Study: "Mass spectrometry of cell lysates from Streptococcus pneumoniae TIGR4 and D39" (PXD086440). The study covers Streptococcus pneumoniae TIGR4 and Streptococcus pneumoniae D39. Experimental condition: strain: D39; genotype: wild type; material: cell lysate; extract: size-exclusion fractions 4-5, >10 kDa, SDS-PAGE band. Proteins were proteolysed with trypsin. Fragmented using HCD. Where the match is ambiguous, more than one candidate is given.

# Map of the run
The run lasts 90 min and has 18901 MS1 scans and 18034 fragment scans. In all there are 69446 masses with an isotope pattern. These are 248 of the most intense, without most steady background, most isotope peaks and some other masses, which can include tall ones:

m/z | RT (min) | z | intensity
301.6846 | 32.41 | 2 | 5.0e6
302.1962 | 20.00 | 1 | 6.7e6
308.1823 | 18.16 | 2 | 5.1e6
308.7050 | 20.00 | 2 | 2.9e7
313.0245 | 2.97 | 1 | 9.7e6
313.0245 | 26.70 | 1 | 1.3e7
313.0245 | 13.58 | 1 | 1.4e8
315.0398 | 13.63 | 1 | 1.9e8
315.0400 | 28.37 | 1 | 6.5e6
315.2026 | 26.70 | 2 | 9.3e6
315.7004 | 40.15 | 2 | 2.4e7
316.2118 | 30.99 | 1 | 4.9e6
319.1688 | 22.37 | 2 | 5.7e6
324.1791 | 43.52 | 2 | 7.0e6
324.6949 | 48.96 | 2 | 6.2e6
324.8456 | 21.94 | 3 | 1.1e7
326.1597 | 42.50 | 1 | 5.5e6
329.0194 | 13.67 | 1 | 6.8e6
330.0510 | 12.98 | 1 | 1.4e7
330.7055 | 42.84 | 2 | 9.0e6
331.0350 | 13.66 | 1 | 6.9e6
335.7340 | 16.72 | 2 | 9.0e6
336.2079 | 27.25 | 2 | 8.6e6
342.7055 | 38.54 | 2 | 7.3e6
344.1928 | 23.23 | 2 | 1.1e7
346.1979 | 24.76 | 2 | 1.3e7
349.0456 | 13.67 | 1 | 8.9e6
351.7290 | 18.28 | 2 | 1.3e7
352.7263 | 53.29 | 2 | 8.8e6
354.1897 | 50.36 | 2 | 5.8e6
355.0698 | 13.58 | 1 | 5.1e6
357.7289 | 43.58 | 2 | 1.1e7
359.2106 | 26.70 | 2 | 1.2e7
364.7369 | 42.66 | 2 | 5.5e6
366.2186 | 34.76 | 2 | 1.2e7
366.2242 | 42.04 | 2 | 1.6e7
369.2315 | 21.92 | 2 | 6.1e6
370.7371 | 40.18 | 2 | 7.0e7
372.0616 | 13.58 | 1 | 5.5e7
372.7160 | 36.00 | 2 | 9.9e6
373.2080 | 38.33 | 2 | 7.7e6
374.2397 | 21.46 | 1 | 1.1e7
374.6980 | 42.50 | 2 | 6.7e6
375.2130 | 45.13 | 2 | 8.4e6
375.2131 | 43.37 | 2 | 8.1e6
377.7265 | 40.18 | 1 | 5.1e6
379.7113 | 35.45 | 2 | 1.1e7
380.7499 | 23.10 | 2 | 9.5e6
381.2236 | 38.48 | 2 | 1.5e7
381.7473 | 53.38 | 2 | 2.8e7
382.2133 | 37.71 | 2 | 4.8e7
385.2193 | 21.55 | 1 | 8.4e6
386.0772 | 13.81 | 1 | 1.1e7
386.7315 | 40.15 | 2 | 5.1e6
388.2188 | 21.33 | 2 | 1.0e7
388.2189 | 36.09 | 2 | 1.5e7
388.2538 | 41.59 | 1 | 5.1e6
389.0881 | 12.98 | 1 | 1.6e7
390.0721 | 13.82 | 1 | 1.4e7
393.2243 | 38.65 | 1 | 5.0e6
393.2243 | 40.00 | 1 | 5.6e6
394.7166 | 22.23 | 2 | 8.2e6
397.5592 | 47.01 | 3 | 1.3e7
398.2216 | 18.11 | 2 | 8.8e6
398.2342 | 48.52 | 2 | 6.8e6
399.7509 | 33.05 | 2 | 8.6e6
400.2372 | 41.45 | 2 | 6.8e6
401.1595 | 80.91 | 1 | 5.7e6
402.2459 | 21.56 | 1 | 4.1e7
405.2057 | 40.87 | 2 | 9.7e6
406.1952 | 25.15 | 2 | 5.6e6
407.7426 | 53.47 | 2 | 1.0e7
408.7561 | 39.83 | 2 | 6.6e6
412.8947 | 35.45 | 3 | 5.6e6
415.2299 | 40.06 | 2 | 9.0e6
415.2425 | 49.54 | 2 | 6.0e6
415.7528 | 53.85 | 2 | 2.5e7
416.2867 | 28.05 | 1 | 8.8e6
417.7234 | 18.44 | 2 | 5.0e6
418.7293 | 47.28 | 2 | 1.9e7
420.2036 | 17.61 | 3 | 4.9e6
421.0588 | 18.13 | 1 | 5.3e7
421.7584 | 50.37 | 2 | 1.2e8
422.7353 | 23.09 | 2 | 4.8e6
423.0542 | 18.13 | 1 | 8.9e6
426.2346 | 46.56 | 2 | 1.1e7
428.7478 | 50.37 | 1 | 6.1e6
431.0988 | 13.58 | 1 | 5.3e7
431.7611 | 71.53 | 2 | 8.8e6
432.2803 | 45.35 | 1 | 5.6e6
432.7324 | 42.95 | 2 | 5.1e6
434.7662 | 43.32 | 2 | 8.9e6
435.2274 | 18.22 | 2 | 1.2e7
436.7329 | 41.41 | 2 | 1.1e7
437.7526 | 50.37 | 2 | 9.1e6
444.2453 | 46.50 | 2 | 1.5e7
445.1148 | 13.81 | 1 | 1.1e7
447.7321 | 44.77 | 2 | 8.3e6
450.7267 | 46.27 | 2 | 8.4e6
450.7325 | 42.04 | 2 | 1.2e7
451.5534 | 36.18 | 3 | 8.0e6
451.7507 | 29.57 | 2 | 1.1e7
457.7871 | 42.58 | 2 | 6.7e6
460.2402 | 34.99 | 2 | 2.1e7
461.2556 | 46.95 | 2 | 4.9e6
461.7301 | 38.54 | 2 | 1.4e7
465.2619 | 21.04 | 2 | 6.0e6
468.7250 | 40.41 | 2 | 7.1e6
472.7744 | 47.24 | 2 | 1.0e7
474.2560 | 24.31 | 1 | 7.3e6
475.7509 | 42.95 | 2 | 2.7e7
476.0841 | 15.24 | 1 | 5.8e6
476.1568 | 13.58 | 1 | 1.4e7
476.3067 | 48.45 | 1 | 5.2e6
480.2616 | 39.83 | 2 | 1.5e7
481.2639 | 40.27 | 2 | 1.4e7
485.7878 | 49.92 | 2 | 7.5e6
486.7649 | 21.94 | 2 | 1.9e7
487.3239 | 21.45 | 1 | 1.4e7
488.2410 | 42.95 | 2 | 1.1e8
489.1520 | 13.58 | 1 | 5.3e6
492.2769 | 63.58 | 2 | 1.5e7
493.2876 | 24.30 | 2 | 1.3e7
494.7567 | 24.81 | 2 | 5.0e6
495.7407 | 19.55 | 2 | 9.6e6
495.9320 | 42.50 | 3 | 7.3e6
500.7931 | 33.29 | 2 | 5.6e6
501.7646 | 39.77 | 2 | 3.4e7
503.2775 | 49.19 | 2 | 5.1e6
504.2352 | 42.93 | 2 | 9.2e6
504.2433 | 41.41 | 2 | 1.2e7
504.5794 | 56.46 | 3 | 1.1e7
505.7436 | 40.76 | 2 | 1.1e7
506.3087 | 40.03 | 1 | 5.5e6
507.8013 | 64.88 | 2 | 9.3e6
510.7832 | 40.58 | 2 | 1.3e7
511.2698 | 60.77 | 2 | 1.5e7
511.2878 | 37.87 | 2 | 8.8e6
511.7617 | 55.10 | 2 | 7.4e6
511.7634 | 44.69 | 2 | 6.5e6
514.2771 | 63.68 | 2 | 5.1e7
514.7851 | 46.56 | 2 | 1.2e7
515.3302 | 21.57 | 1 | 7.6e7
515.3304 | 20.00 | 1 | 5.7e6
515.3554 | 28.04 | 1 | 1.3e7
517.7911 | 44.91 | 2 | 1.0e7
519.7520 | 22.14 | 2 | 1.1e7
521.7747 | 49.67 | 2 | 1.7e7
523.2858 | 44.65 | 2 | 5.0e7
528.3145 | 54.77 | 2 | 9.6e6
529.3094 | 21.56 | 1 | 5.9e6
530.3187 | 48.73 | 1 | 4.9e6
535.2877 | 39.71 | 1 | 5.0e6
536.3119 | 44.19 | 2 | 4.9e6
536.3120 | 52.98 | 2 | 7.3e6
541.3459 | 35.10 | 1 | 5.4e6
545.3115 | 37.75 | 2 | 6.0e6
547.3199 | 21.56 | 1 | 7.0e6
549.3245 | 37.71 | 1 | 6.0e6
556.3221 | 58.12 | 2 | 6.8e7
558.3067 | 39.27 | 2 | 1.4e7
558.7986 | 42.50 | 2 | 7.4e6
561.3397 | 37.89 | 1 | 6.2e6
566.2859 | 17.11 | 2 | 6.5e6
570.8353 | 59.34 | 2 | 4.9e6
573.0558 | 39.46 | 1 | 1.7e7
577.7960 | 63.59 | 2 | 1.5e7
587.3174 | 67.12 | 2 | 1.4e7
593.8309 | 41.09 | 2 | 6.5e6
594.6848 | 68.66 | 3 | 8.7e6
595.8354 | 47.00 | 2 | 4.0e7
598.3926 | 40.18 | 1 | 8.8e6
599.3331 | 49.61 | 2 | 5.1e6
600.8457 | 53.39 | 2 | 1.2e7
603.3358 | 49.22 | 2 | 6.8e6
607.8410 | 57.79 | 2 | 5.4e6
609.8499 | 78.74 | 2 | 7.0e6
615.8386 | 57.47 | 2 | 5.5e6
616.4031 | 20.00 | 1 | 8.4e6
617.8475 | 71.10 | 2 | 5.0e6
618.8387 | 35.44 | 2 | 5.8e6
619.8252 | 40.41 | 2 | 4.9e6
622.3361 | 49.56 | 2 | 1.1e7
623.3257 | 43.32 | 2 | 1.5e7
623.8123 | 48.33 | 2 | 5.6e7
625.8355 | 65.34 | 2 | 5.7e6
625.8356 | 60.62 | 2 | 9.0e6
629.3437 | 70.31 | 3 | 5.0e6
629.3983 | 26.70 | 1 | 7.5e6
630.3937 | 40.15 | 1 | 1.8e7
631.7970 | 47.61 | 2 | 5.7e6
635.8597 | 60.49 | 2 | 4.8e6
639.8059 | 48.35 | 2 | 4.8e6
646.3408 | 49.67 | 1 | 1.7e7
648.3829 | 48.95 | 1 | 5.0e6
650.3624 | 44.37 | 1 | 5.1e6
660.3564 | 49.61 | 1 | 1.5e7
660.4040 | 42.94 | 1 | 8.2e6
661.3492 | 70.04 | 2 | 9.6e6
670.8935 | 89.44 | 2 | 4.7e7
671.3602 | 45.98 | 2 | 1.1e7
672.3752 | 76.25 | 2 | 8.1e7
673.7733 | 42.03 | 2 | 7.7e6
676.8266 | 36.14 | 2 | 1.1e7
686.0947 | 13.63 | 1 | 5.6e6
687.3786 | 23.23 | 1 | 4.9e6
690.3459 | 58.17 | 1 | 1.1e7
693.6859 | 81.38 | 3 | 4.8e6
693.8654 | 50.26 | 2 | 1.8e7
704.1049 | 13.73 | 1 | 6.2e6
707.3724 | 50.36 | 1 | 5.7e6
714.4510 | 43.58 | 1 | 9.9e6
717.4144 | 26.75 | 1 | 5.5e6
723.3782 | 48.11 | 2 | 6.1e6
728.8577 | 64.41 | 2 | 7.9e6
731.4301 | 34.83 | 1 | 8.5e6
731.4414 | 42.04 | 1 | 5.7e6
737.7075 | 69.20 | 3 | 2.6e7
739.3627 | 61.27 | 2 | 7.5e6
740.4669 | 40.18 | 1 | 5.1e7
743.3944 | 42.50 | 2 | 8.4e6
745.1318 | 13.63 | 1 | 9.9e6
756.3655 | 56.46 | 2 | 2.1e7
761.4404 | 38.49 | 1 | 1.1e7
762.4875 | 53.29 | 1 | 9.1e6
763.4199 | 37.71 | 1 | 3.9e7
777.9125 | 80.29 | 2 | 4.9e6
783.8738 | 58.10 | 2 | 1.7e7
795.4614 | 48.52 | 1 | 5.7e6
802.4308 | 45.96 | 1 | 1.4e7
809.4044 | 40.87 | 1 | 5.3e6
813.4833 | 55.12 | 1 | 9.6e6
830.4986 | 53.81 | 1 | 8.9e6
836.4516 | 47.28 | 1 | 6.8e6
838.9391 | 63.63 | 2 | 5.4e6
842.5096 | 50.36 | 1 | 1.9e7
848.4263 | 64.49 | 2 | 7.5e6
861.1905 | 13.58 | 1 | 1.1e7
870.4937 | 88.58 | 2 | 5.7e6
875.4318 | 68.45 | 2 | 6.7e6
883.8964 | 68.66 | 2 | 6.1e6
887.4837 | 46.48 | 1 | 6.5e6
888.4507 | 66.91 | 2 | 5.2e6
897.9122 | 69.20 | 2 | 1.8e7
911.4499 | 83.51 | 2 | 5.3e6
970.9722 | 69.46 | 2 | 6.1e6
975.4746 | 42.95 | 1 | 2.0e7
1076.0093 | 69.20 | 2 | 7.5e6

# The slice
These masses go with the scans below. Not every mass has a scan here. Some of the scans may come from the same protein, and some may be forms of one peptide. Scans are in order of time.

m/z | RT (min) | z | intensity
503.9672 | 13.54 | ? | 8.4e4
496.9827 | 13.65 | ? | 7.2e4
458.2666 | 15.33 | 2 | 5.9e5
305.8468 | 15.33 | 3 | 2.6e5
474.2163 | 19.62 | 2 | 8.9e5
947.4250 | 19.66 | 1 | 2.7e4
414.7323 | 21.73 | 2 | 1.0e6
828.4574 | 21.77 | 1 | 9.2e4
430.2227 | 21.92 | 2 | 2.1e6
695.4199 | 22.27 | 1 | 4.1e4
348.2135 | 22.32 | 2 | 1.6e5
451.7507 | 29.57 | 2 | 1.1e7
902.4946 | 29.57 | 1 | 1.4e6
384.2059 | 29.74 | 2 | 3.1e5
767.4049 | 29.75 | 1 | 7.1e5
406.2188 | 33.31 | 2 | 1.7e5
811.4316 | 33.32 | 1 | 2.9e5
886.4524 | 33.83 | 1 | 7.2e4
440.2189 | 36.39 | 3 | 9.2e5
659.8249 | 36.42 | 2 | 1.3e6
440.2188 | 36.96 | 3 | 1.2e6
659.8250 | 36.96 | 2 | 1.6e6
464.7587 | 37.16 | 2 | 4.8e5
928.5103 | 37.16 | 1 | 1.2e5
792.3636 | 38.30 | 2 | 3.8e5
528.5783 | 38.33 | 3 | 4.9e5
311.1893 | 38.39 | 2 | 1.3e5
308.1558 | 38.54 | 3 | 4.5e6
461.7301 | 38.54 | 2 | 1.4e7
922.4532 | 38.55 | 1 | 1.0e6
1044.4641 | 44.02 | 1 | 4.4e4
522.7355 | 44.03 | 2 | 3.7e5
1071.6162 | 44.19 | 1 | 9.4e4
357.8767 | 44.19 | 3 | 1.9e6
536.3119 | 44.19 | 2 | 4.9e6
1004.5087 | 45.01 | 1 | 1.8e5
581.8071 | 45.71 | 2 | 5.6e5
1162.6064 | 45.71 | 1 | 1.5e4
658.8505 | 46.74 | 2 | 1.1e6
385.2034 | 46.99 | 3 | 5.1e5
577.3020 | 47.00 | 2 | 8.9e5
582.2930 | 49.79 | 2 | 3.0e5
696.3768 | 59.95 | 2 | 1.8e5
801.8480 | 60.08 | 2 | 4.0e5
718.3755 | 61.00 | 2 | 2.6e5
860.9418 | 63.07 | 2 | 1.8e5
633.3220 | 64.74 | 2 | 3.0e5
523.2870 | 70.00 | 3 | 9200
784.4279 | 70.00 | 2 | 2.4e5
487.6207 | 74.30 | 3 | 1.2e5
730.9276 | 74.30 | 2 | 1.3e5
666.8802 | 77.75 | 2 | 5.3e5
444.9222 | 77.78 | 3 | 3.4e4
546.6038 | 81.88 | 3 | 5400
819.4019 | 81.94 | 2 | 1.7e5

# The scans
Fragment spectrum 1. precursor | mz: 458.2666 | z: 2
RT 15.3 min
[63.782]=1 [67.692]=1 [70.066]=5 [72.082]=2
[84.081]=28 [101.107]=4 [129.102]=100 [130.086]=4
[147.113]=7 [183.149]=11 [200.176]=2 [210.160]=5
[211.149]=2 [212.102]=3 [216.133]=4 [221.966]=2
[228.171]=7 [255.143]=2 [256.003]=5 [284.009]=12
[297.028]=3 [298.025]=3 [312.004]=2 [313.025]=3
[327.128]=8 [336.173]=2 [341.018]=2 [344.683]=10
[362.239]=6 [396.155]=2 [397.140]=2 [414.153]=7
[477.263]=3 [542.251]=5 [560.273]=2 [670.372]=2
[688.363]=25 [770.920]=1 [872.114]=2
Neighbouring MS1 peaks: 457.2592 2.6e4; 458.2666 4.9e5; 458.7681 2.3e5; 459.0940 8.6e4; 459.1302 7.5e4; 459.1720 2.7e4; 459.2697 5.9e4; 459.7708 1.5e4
Likeliest peptide: KVPNDSKK
Reliability: 98%
Labelled peaks:
129.102: y1-18
84.081: immonium K-17
688.363: y6
344.683: y6(2+)
327.128: internal PND
228.171: b2
147.113: y1
362.239: y3
70.066: immonium P
210.160: b2-18
101.107: a1
130.086: y1-17
477.263: y4
72.082: immonium V
200.176: a2
336.173: y6-17(2+)

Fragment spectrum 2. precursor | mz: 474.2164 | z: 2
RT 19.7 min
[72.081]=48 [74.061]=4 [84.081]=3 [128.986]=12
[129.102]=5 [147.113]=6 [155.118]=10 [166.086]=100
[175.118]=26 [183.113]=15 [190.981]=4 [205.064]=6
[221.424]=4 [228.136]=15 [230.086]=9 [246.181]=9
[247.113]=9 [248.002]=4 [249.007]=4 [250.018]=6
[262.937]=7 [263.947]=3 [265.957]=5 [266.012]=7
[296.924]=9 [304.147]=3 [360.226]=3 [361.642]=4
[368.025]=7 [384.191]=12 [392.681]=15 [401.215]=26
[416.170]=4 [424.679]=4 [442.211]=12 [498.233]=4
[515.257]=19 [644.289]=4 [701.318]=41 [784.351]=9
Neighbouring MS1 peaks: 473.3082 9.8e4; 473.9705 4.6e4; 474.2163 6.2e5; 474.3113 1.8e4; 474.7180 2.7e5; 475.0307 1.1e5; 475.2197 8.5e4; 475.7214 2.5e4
Likeliest peptide: VM[+15.9949]GENPER
Reliability: 99%
Labelled peaks:
72.081: immonium V
701.318: y6
175.118: y1
401.215: y3
515.257: y4
183.113: b2-64
392.681: y7-64(2+)
384.191: y3-17
784.351: y7-64
247.113: b2
644.289: y5
416.170: y7-17(2+)
424.679: y7(2+)
498.233: y4-17

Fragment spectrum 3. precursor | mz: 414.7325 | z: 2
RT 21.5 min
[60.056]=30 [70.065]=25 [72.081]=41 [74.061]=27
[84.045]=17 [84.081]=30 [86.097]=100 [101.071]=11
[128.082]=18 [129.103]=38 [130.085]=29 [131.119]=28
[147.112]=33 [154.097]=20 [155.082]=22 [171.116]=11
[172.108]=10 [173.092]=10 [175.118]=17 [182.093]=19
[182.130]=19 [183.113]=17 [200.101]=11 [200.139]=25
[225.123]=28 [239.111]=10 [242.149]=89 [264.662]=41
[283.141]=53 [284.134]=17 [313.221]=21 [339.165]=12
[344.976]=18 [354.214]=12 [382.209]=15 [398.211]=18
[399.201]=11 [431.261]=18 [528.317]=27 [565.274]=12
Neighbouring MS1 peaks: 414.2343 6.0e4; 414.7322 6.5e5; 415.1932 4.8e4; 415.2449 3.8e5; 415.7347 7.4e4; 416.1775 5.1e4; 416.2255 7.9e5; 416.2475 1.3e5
Likeliest peptide: QATPGGAVK
Reliability: 95%
Labelled peaks:
283.141: b3-18
264.662: y6(2+)
72.081: immonium V
129.103: y1-18
147.112: y1
84.081: immonium K-17
130.085: y1-17
74.061: immonium T
528.317: y6
70.065: immonium P
182.093: b2-18
398.211: b4
431.261: y5
84.045: immonium Q-17
382.209: internal PGGAV
565.274: b7-18
101.071: a1
200.101: b2
172.108: a2

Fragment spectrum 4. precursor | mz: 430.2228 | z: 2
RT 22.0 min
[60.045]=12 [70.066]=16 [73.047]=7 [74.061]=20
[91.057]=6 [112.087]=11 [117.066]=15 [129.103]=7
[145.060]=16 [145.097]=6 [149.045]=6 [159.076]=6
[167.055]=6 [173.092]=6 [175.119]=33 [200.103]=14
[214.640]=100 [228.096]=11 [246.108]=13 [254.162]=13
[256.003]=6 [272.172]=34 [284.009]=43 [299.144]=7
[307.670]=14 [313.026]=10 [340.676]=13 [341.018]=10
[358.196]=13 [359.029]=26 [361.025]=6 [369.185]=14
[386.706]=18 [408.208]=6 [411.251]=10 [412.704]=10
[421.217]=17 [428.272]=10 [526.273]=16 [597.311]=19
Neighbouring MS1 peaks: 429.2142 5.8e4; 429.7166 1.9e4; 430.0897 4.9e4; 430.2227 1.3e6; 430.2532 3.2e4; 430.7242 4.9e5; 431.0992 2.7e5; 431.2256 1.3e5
Likeliest peptide: SGTADRPR
Reliability: 99%
Labelled peaks:
272.172: y2
175.119: y1
74.061: immonium T
597.311: y5-17
386.706: y7(2+)
421.217: parent-18(2+)
145.060: b2
526.273: y4-17
70.066: immonium P
117.066: a2
307.670: y5(2+)
369.185: internal DRP
246.108: b3
358.196: y6(2+)
254.162: y2-18
60.045: a1
112.087: immonium R-17
228.096: b3-18
428.272: y3
145.097: internal TA-28
173.092: internal TA
159.076: internal GT

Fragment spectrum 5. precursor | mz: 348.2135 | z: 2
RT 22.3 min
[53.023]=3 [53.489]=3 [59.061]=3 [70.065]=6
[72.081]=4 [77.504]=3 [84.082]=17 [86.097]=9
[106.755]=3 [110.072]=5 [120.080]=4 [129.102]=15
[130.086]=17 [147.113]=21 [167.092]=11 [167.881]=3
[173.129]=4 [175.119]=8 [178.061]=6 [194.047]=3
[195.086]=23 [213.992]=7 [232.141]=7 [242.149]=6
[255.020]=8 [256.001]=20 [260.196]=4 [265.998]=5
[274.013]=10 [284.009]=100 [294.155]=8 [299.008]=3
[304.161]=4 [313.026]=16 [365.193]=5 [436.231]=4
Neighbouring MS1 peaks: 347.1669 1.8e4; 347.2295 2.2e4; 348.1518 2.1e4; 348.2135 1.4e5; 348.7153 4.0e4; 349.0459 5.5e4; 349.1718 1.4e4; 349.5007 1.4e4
Likeliest peptide: GHVAALK
Reliability: 98%
Labelled peaks:
195.086: b2
147.113: y1
84.082: immonium K-17
130.086: y1-17
129.102: y1-18
167.092: a2
86.097: immonium L/I
294.155: b3
242.149: internal VAA
110.072: immonium H
365.193: b4
436.231: b5
72.081: immonium V
260.196: y2

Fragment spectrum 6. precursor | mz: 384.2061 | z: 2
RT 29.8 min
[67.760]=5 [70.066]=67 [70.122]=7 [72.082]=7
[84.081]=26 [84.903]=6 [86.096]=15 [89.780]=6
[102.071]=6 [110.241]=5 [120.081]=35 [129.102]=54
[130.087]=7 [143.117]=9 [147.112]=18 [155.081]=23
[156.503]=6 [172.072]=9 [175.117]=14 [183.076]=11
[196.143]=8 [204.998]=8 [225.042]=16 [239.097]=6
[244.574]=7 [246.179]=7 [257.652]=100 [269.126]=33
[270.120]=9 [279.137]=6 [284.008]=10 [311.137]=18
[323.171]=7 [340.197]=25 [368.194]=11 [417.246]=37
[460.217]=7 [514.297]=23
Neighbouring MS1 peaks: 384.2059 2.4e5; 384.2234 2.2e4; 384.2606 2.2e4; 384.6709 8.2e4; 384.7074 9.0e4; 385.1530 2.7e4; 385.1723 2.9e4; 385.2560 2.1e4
Likeliest peptide: [-17.0265]-QAAPGNVK
Reliability: 98%
Labelled peaks:
257.652: y5(2+)
70.066: immonium P
129.102: y1-18
417.246: y4
269.126: internal PGN
84.081: immonium K-17
514.297: y5
155.081: a2
147.112: y1
183.076: b2
368.194: internal PGNV
172.072: internal GN
246.179: y2
72.082: immonium V
130.087: y1-17

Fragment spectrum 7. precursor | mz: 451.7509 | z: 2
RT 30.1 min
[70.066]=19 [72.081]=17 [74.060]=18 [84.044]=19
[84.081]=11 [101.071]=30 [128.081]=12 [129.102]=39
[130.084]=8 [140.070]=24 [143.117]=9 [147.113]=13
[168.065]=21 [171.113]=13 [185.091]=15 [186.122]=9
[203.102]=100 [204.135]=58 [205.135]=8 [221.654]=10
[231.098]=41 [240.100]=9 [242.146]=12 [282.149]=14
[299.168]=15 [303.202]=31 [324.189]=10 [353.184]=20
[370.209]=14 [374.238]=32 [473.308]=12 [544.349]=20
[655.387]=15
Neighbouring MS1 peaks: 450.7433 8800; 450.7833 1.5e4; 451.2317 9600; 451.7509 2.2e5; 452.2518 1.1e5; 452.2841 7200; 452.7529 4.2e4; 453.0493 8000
Likeliest peptide: TEQAVAVGK
Reliability: 99%
Labelled peaks:
203.102: a2
204.135: y2
231.098: b2
129.102: y1-18
374.238: y4
303.202: y3
101.071: immonium Q
544.349: y6
84.044: immonium E-18
74.060: a1
72.081: immonium V
655.387: y7-17
370.209: internal QAVA
171.113: internal AV
147.113: y1
473.308: y5
84.081: immonium K-17
186.122: y2-18
143.117: internal AV-28
130.084: y1-17

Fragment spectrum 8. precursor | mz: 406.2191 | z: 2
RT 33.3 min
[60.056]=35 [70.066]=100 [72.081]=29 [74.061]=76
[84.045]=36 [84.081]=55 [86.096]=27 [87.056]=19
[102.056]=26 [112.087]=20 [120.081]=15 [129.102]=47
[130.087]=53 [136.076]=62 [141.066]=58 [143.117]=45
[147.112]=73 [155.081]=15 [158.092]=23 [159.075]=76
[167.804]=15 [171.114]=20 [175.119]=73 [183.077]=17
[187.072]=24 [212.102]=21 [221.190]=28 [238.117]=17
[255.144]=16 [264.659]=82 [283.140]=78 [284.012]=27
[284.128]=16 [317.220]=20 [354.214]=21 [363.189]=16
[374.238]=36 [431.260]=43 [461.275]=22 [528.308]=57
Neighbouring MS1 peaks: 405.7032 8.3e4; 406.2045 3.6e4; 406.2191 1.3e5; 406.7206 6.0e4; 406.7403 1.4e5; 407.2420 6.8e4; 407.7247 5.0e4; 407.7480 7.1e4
Relative to scan 3, the neutral mass is about 17.03 Da lighter. The peaks in common include that scan's y1, y5, y6 and y6(2+). Shifted by that mass: that scan's b2 to 183.077.
Likeliest peptide: [-17.0265]-QATPGGAVK
Reliability: 99%
Labelled peaks:
70.066: immonium P
264.659: y6(2+)
283.140: internal PGGA
74.061: immonium T
147.112: y1
528.308: y6
84.081: immonium K-17
130.087: y1-17
129.102: y1-18
431.260: y5
374.238: y4
84.045: a1
72.081: immonium V
212.102: internal PGG
317.220: y3
183.077: b2
284.128: b3
155.081: a2

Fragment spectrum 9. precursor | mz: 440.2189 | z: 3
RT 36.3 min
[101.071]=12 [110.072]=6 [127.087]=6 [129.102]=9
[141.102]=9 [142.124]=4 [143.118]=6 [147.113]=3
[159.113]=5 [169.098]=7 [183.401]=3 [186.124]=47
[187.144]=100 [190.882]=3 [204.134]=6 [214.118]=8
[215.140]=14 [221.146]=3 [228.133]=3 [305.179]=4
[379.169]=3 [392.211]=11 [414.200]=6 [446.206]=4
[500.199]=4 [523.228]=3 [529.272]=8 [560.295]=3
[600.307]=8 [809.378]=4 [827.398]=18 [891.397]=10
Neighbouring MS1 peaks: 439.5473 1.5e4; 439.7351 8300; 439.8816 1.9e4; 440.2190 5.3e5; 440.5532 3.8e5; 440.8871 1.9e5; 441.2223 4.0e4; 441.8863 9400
Likeliest peptide: TLNVGSM[+15.9949]AHSTGK
Reliability: 99%
Labelled peaks:
187.144: a2
186.124: y2-18
827.398: y9-64
215.140: b2
392.211: y4
891.397: y9
129.102: y1-18
529.272: y5
600.307: y6
214.118: internal NV
204.134: y2
414.200: y9-64(2+)
110.072: immonium H
305.179: y3
446.206: y9(2+)
147.113: y1
228.133: internal LN

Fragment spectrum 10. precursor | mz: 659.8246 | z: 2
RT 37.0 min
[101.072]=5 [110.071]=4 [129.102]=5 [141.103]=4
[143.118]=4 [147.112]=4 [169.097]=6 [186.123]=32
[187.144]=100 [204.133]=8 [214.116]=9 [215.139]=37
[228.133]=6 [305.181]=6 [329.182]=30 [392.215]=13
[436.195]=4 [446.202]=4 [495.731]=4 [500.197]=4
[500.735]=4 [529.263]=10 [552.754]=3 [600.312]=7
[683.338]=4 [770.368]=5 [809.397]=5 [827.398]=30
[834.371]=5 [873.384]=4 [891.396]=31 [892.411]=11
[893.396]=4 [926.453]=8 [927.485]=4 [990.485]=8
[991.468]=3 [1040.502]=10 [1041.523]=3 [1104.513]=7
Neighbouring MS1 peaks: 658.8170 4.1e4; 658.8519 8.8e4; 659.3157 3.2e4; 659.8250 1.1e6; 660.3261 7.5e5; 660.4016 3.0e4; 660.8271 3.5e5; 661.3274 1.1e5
Same neutral mass as scan 9, in a different charge state. Recurring here: that scan's y1, y2, y3, y4, y5, y6, y9 and y9(2+).
Likeliest peptide: TLNVGSM[+15.9949]AHSTGK
Reliability: 99%
Labelled peaks:
187.144: a2
215.139: b2
186.123: y2-18
891.396: y9
827.398: y9-64
329.182: b3
392.215: y4
529.263: y5
1040.502: y11-64
214.116: internal NV
990.485: y10
204.133: y2
600.312: y6
1104.513: y11
228.133: internal LN
305.181: y3
834.371: y8
129.102: y1-18
446.202: y9(2+)
147.112: y1
873.384: y9-18
495.731: y10(2+)
110.071: immonium H
552.754: y11(2+)

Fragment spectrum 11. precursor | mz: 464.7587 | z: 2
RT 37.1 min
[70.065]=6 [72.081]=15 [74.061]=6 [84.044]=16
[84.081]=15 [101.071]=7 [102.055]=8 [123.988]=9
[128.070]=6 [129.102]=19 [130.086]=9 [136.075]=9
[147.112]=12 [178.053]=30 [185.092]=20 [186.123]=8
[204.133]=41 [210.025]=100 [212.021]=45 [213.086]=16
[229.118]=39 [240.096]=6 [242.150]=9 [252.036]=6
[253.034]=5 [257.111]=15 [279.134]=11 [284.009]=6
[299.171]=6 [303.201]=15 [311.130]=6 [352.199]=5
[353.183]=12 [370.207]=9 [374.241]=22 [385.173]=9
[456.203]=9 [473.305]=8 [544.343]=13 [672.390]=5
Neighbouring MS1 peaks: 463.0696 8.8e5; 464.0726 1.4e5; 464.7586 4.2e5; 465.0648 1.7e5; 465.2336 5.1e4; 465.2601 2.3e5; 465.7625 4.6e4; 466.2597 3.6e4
Relative to scan 7, this peptide measures about 26.02 Da heavier. Shared peaks include scan 7's y1, y2, y3, y4, y5 and y6. Shifted by that mass: scan 7's b2 to 257.111.
Likeliest peptide: [+26.0157]-TEQAVAVGK
Reliability: 85%
Labelled peaks:
204.133: y2
229.118: a2
374.241: y4
129.102: y1-18
84.044: immonium E-18
84.081: immonium K-17
303.201: y3
72.081: immonium V
257.111: b2
544.343: y6
147.112: y1
370.207: internal QAVA
456.203: b4
385.173: b3
130.086: y1-17
242.150: internal AVA
186.123: y2-18
473.305: y5
102.055: immonium E
101.071: immonium Q
299.171: internal QAV
128.070: b1
74.061: immonium T

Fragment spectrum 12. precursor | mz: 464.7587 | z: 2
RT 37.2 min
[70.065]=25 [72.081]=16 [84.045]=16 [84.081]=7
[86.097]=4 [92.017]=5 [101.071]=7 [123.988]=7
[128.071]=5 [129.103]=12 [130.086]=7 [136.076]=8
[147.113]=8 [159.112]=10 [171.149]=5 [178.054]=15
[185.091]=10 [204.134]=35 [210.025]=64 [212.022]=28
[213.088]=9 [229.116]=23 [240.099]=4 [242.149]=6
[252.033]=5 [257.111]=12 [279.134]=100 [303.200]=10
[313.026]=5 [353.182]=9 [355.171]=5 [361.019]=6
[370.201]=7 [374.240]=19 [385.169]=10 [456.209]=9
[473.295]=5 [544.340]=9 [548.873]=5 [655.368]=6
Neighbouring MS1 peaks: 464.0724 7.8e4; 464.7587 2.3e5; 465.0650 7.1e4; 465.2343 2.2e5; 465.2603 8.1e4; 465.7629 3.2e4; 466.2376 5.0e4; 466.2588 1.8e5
Same precursor as scan 11 and at about the same time. Recurring here: that scan's b2, b3, b4, y1, y2, y3, y4 and y6.
Likeliest peptide: [+26.0157]-TEQAVAVGK
Reliability: 85%
Labelled peaks:
204.134: y2
229.116: a2
374.240: y4
84.045: immonium E-18
72.081: immonium V
257.111: b2
129.103: y1-18
303.200: y3
385.169: b3
544.340: y6
456.209: b4
147.113: y1
84.081: immonium K-17
101.071: immonium Q
130.086: y1-17
242.149: internal AVA
655.368: y7-17
128.071: b1

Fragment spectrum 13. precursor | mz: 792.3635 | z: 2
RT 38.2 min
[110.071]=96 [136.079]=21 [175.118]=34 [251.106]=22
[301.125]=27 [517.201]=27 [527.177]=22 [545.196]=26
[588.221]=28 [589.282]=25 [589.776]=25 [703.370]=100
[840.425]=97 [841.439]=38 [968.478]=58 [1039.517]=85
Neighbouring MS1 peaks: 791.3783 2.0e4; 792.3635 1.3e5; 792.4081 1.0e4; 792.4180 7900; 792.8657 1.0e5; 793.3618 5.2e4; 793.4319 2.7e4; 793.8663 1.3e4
Likeliest peptide: EDYHAQHGLTQER
Reliability: 90%
Labelled peaks:
703.370: y6
840.425: y7
110.071: immonium H
1039.517: y9
968.478: y8
175.118: y1
517.201: a4
301.125: internal YH
545.196: b4
527.177: b4-18

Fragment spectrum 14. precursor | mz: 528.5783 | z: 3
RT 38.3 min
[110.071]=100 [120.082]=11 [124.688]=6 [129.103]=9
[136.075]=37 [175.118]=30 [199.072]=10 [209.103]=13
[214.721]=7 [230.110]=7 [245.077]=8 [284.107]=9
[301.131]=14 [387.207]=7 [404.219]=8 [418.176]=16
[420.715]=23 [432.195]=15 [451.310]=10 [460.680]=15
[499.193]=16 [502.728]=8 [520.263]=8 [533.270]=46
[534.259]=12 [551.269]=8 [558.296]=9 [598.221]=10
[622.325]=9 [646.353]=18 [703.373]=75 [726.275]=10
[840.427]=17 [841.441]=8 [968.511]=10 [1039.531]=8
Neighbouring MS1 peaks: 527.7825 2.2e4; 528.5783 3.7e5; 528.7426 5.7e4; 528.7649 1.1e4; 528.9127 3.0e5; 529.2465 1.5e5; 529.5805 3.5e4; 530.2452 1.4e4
Same neutral mass as scan 13, in a different charge state and at about the same time. The peaks in common include that scan's y1, y6, y7 and y9.
Likeliest peptide: EDYHAQHGLTQER
Reliability: 99%
Labelled peaks:
110.071: immonium H
703.373: y6
533.270: y4
136.075: immonium Y
175.118: y1
420.715: y7(2+)
646.353: y5
840.427: y7
460.680: b8-18(2+)
301.131: internal YH
209.103: internal HA
726.275: b6-18
598.221: b5-18
520.263: y9(2+)
1039.531: y9
245.077: b2

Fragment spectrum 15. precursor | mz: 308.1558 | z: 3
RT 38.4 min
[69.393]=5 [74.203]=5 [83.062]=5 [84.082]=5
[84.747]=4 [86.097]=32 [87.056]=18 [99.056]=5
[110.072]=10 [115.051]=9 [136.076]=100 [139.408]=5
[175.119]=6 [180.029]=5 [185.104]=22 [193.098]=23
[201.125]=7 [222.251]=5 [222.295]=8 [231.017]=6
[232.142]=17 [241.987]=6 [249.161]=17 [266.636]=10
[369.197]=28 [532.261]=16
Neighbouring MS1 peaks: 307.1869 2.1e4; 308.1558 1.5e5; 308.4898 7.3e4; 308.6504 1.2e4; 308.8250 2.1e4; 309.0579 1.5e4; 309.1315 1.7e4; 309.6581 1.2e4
Likeliest peptide: GGYLYHGR
Reliability: 99%
Labelled peaks:
136.076: immonium Y
86.097: immonium L/I
369.197: y3
185.104: y3(2+)
87.056: a2
232.142: y2
532.261: y4
110.072: immonium H
266.636: y4(2+)
115.051: b2
175.119: y1

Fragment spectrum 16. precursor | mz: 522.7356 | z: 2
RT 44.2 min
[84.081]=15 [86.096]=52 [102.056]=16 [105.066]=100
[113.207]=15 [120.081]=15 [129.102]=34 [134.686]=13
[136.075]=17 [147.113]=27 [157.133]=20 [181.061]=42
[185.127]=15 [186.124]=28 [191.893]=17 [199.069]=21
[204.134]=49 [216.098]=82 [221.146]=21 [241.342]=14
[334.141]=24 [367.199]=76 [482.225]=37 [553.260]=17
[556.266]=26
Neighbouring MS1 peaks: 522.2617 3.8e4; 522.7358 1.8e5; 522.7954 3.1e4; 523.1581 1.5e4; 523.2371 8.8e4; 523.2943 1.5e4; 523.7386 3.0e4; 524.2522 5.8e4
Likeliest peptide: SQEFADYGK
Reliability: 99%
Labelled peaks:
216.098: b2
367.199: y3
204.134: y2
482.225: y4
129.102: y1-18
186.124: y2-18
147.113: y1
334.141: internal FAD
199.069: b2-17
553.260: y5
136.075: immonium Y
102.056: immonium E
120.081: immonium F
84.081: immonium K-17

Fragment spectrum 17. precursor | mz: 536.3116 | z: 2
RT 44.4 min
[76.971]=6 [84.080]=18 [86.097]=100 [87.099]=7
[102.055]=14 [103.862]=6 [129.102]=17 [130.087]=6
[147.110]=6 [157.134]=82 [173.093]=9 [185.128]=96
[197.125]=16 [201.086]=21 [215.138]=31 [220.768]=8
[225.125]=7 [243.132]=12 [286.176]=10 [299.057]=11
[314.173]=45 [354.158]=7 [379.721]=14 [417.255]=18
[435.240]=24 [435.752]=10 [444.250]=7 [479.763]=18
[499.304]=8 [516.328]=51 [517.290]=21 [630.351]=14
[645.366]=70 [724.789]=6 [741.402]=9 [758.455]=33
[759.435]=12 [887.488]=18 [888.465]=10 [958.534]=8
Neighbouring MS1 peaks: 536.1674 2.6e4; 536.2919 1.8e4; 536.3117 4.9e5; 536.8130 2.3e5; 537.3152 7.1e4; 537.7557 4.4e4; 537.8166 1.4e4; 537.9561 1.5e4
Likeliest peptide: LAEIEVNRK
Reliability: 99%
Labelled peaks:
86.097: immonium L/I
185.128: b2
157.134: a2
645.366: y5
516.328: y4
314.173: b3
758.455: y6
215.138: internal EI-28
435.240: y7-18(2+)
201.086: internal AE
887.488: y7
84.080: immonium K-17
479.763: y8(2+)
417.255: y3
129.102: y1-18
102.055: immonium E
243.132: internal EI
286.176: a3
173.093: internal AE-28
499.304: y4-17
958.534: y8
444.250: y7(2+)
87.099: immonium L/I M+1
130.087: y1-17

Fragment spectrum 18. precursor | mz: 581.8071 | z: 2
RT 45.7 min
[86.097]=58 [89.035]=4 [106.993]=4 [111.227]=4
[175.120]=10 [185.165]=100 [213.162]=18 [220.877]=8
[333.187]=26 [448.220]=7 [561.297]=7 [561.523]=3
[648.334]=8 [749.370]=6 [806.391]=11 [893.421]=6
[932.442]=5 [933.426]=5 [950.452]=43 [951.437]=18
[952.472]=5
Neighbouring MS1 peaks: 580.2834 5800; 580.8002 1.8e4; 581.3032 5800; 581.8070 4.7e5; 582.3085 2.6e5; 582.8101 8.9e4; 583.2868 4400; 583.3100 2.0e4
Likeliest peptide: VIGSGTSLDSAR
Reliability: 99%
Labelled peaks:
185.165: a2
86.097: immonium L/I
950.452: y10
333.187: y3
213.162: b2
806.391: y8
175.120: y1
648.334: y6
448.220: y4
561.297: y5
893.421: y9
749.370: y7
933.426: y10-17
932.442: y10-18

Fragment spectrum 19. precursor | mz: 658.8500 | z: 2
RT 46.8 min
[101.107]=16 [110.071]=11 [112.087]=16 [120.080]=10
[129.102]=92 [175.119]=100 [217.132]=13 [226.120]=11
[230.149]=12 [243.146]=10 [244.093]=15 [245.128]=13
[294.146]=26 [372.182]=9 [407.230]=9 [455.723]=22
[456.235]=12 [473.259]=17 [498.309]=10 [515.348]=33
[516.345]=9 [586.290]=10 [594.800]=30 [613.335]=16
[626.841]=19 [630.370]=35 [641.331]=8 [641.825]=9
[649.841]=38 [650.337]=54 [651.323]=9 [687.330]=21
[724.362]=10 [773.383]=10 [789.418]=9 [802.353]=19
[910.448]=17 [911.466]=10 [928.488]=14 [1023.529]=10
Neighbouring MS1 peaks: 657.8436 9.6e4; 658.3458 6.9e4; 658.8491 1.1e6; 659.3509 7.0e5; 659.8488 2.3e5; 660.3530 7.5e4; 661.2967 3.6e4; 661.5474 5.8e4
Likeliest peptide: KNESLDDALRR
Reliability: 99%
Labelled peaks:
175.119: y1
650.337: parent-17(2+)
649.841: parent-18(2+)
630.370: y5
515.348: y4
594.800: y10(2+)
687.330: b6
802.353: b7
473.259: y8(2+)
101.107: a1
613.335: y5-17
112.087: immonium R-17
244.093: internal NE
928.488: y8-17
226.120: b2-17
498.309: y4-17
243.146: b2
586.290: y10-17(2+)
372.182: b3

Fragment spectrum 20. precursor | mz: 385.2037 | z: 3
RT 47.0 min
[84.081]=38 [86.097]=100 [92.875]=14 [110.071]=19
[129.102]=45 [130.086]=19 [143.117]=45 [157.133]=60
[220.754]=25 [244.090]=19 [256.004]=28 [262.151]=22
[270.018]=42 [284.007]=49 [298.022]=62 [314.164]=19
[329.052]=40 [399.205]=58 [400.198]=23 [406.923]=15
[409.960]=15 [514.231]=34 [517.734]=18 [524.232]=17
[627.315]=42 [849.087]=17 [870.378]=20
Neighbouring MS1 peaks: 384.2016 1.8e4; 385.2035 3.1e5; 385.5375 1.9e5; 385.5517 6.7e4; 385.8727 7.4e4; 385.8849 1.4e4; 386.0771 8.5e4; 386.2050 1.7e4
Likeliest peptide: VAIAGDLDHSR
Reliability: 90%
Labelled peaks:
86.097: immonium L/I
399.205: y3
143.117: a2
627.315: y5
514.231: y4
262.151: y2
314.164: y5(2+)
110.071: immonium H
244.090: internal AGD

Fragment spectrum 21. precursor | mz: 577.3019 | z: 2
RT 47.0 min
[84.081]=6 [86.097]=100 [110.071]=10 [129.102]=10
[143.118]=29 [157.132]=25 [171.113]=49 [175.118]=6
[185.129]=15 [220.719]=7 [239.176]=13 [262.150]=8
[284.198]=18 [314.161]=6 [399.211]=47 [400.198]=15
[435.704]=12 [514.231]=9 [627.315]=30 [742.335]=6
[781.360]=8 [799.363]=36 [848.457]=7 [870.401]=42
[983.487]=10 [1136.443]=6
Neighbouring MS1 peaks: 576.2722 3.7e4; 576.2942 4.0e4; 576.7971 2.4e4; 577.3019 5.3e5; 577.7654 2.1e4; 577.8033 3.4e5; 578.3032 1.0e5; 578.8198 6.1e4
The same neutral mass as scan 20, at another charge and at about the same time. Recurring here: that scan's y2, y3, y4, y5 and y5(2+).
Likeliest peptide: VAIAGDLDHSR
Reliability: 99%
Labelled peaks:
86.097: immonium L/I
171.113: b2
399.211: y3
870.401: y8
799.363: y7
627.315: y5
143.118: a2
157.132: internal AI-28
284.198: b3
185.129: internal AI
435.704: y8(2+)
110.071: immonium H
983.487: y9
514.231: y4
262.150: y2
781.360: y7-18
742.335: y6
175.118: y1
314.161: y5(2+)

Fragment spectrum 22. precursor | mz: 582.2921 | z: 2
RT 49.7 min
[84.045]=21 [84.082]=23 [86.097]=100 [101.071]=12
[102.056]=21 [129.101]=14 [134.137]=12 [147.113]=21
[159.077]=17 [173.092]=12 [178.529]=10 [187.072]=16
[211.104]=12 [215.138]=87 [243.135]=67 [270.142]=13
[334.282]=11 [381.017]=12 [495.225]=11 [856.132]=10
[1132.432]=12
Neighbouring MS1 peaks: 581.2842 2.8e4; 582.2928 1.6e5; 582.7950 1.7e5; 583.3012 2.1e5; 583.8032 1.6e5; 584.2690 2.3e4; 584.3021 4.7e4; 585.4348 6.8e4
Likeliest peptide: not identified

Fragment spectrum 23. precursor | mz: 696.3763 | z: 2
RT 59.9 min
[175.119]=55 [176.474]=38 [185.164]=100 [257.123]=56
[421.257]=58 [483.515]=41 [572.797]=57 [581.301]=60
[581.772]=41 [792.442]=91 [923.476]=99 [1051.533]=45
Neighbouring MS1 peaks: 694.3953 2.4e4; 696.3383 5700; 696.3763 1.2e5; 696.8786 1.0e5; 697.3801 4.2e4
Likeliest peptide: IVQQMTNGVFVR
Reliability: 90%
Labelled peaks:
185.164: a2
923.476: y8
792.442: y7
581.301: y10-18(2+)
421.257: y3
257.123: internal QQ
175.119: y1
1051.533: y9

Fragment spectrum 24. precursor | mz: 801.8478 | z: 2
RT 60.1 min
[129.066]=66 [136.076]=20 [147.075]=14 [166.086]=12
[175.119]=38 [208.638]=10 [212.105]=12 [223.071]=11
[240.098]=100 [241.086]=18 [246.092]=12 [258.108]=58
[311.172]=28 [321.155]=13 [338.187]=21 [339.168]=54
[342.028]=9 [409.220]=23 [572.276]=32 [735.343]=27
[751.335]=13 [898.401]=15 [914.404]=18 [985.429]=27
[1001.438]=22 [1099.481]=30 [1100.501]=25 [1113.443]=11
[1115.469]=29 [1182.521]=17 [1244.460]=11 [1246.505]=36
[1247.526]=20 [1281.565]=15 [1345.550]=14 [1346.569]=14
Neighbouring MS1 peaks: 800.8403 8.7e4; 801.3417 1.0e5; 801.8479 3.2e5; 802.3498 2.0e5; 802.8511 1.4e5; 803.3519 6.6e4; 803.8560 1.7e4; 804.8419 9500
Likeliest peptide: EQVM[+15.9949]NSYYYAYR
Reliability: 99%
Labelled peaks:
240.098: b2-18
258.108: b2
339.168: b3-18
175.119: y1
1246.505: y9
572.276: y4
1099.481: y8
735.343: y5
985.429: y7
409.220: y3
338.187: y2
136.076: immonium Y
1247.526: b10-18
241.086: b2-17
1182.521: y9-64
898.401: y6
321.155: y2-17

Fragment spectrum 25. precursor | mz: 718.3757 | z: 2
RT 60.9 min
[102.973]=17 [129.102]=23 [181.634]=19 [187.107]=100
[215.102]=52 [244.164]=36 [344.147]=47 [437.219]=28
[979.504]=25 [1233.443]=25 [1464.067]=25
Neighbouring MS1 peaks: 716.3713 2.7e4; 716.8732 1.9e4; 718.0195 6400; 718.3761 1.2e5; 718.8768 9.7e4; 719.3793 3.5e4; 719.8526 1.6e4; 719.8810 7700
Likeliest peptide: DVEIADHLVEAPK
Reliability: 90%
Labelled peaks:
187.107: a2
215.102: b2
344.147: b3
244.164: y2
979.504: y9
129.102: y1-18

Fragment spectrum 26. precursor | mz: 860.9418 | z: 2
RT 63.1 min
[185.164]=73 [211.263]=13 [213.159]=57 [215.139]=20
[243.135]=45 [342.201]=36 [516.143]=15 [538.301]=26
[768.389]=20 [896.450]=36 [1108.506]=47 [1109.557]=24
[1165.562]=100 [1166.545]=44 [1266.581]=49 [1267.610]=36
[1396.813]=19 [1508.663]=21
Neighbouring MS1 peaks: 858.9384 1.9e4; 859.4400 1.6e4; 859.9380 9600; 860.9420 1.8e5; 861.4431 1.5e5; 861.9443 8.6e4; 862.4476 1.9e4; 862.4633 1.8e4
Likeliest peptide: VIELTGPDQTEYTVR
Reliability: 99%
Labelled peaks:
1165.562: y10
185.164: a2
213.159: b2
1266.581: y11
1108.506: y9
243.135: internal IE
1166.545: b11-17
342.201: b3
896.450: y7
538.301: y4
215.139: internal LT
768.389: y6

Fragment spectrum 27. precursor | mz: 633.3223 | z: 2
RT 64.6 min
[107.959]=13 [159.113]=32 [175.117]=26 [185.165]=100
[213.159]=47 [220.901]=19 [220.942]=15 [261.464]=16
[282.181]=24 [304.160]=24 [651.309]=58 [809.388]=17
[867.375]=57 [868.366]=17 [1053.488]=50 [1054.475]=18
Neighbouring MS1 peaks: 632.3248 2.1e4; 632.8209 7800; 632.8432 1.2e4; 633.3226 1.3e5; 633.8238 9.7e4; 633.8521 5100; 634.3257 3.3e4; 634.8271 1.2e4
Likeliest peptide: VLSVTDFAEER
Reliability: 99%
Labelled peaks:
185.165: a2
651.309: y5
867.375: y7
1053.488: y9
213.159: b2
175.117: y1
282.181: b3-18
304.160: y2

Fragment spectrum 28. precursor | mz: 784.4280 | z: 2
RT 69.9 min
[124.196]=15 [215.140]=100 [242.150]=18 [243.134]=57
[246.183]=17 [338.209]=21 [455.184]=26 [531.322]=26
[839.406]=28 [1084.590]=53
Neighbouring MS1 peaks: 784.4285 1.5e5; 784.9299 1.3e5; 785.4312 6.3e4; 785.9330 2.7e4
Likeliest peptide: EILQPGANDVWVVK
Reliability: 90%
Labelled peaks:
215.140: a2
243.134: b2
1084.590: y10
531.322: y4
338.209: b3-18
242.150: internal LQ
246.183: y2

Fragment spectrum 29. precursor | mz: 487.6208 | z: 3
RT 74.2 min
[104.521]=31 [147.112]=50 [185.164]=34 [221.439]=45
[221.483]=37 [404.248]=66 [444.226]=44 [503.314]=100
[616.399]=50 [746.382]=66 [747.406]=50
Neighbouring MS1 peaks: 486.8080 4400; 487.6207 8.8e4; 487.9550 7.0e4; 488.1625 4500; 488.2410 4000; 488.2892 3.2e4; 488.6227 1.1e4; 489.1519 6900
Likeliest peptide: KFANIGDVIVASVK
Reliability: 90%
Labelled peaks:
503.314: y5
404.248: y4
746.382: b7
147.112: y1
616.399: y6
444.226: b4-17

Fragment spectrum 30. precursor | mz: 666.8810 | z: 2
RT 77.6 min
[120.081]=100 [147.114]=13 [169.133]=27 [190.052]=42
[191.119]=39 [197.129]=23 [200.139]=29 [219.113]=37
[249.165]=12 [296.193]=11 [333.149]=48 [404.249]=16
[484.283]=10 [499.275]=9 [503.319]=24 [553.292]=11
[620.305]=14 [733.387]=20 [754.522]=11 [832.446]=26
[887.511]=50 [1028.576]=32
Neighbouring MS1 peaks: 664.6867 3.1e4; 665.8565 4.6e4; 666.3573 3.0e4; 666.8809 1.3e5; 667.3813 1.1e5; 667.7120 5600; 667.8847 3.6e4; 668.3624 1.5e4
Compared with scan 29, the neutral mass is about 128.09 Da lighter. Shared peaks include that scan's y1, y4 and y5.
Likeliest peptide: FANIGDVIVASVK
Reliability: 99%
Labelled peaks:
120.081: immonium F
887.511: y9
333.149: b3
191.119: a2
219.113: b2
503.319: y5
404.249: y4
147.114: y1

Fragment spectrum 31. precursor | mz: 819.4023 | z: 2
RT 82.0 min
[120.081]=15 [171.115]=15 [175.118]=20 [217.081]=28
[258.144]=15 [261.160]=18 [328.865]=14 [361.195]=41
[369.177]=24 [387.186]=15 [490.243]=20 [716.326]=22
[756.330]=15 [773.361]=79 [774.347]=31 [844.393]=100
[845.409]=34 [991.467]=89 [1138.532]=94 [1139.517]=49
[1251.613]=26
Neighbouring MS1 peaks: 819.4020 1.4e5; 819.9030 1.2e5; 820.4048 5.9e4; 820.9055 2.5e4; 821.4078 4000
Likeliest peptide: LGSELFFAGPEEWR
Reliability: 99%
Labelled peaks:
844.393: y7
1138.532: y9
991.467: y8
773.361: y6
361.195: y2
217.081: internal SE
1251.613: y10
369.177: b4-18
716.326: y5
175.118: y1
490.243: y3
261.160: internal LF
120.081: immonium F
258.144: b3
171.115: b2
756.330: y6-17
387.186: b4

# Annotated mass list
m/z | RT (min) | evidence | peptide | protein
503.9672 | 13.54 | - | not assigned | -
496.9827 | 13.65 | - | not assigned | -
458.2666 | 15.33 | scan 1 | KVPNDSKK | manL
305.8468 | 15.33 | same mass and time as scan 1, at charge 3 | KVPNDSKK | manL
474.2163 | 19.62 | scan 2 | VM[+15.9949]GENPER | manL
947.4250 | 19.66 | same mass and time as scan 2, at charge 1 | VM[+15.9949]GENPER | manL
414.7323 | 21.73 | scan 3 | QATPGGAVK | rplN
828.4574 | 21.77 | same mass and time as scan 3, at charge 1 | QATPGGAVK | rplN
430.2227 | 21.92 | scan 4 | SGTADRPR | rplR
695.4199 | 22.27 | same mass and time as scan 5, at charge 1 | GHVAALK | galE-1
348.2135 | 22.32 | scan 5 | GHVAALK | galE-1
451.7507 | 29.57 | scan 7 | TEQAVAVGK | rplR
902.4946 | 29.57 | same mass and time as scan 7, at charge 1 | TEQAVAVGK | rplR
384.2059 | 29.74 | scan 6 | [-17.0265]-QAAPGNVK | manL
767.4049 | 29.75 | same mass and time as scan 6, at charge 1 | [-17.0265]-QAAPGNVK | manL
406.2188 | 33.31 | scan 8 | [-17.0265]-QATPGGAVK | rplN
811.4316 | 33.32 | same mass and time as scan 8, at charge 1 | [-17.0265]-QATPGGAVK | rplN
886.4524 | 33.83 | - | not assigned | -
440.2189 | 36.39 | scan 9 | TLNVGSM[+15.9949]AHSTGK | manL
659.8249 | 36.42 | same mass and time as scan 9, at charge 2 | TLNVGSM[+15.9949]AHSTGK | manL
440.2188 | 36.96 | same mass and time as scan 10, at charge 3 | TLNVGSM[+15.9949]AHSTGK | manL
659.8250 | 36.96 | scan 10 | TLNVGSM[+15.9949]AHSTGK | manL
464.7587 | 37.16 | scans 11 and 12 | [+26.0157]-TEQAVAVGK | rplR
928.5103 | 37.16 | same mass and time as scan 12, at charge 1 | [+26.0157]-TEQAVAVGK | rplR
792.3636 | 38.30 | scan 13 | EDYHAQHGLTQER | pyrB
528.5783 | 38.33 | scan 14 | EDYHAQHGLTQER | pyrB
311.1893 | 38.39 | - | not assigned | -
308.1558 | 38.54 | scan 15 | GGYLYHGR | rplR
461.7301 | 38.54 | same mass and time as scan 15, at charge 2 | GGYLYHGR | rplR
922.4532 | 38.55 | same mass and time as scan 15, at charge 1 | GGYLYHGR | rplR
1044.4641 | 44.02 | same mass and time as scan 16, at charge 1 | SQEFADYGK | pyrB
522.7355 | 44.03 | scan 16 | SQEFADYGK | pyrB
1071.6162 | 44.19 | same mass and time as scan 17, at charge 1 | LAEIEVNRK | rplT
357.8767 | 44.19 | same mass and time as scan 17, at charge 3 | LAEIEVNRK | rplT
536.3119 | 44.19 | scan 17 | LAEIEVNRK | rplT
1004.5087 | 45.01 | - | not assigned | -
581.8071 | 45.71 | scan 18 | VIGSGTSLDSAR | ldh
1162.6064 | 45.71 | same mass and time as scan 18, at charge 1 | VIGSGTSLDSAR | ldh
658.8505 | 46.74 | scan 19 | KNESLDDALRR | rpsU
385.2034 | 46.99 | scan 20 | VAIAGDLDHSR | pyrB
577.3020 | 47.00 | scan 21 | VAIAGDLDHSR | pyrB
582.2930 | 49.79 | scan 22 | not assigned | -
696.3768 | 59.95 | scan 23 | IVQQMTNGVFVR | pyrB
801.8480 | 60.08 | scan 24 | EQVM[+15.9949]NSYYYAYR | rplT
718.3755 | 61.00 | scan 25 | DVEIADHLVEAPK | pyrB
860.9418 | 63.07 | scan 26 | VIELTGPDQTEYTVR | cbf1
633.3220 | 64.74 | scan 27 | VLSVTDFAEER | rimM
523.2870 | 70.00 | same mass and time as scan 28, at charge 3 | EILQPGANDVWVVK | rimM
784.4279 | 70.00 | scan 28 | EILQPGANDVWVVK | rimM
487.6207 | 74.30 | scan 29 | KFANIGDVIVASVK | rplN
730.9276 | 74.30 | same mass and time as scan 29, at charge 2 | KFANIGDVIVASVK | rplN
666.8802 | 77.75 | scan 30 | FANIGDVIVASVK | rplN
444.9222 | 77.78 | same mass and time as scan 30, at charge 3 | FANIGDVIVASVK | rplN
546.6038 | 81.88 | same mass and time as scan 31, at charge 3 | LGSELFFAGPEEWR | pyrB
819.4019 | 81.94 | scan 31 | LGSELFFAGPEEWR | pyrB

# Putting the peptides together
- Scans 1, 2, 6, 9 and 10: 4 peptides of PTS system mannose-specific EIIAB component (manL, A0A0H2ZLY8). These scans cover residues 80-87, 215-222, 267-279 and 310-317 of its 329 residues.
- Scans 3, 8, 29 and 30: 3 peptides of Large ribosomal subunit protein uL14 (rplN, Q04MM6). These scans cover residues 31-53 of its 122 residues.
- Scans 4, 7, 11, 12 and 15: 3 peptides of Large ribosomal subunit protein uL18 (rplR, Q04MM0). These scans cover residues 23-30, 69-77 and 96-103 of its 118 residues.
- Scans 13, 14, 16, 20, 21, 23, 25 and 31: 6 peptides of Aspartate carbamoyltransferase catalytic subunit (pyrB, Q04K46). These scans cover residues 159-169, 181-203, 236-248, 267-279 and 282-293 of its 307 residues.
- Scans 17 and 24: 2 peptides of Large ribosomal subunit protein bL20 (rplT, Q04KW7). These scans cover residues 37-48 and 85-93 of its 119 residues.
- Scans 27 and 28: 2 peptides of Ribosome maturation factor RimM (rimM, Q04LC6). These scans cover residues 21-31 and 121-134 of its 172 residues.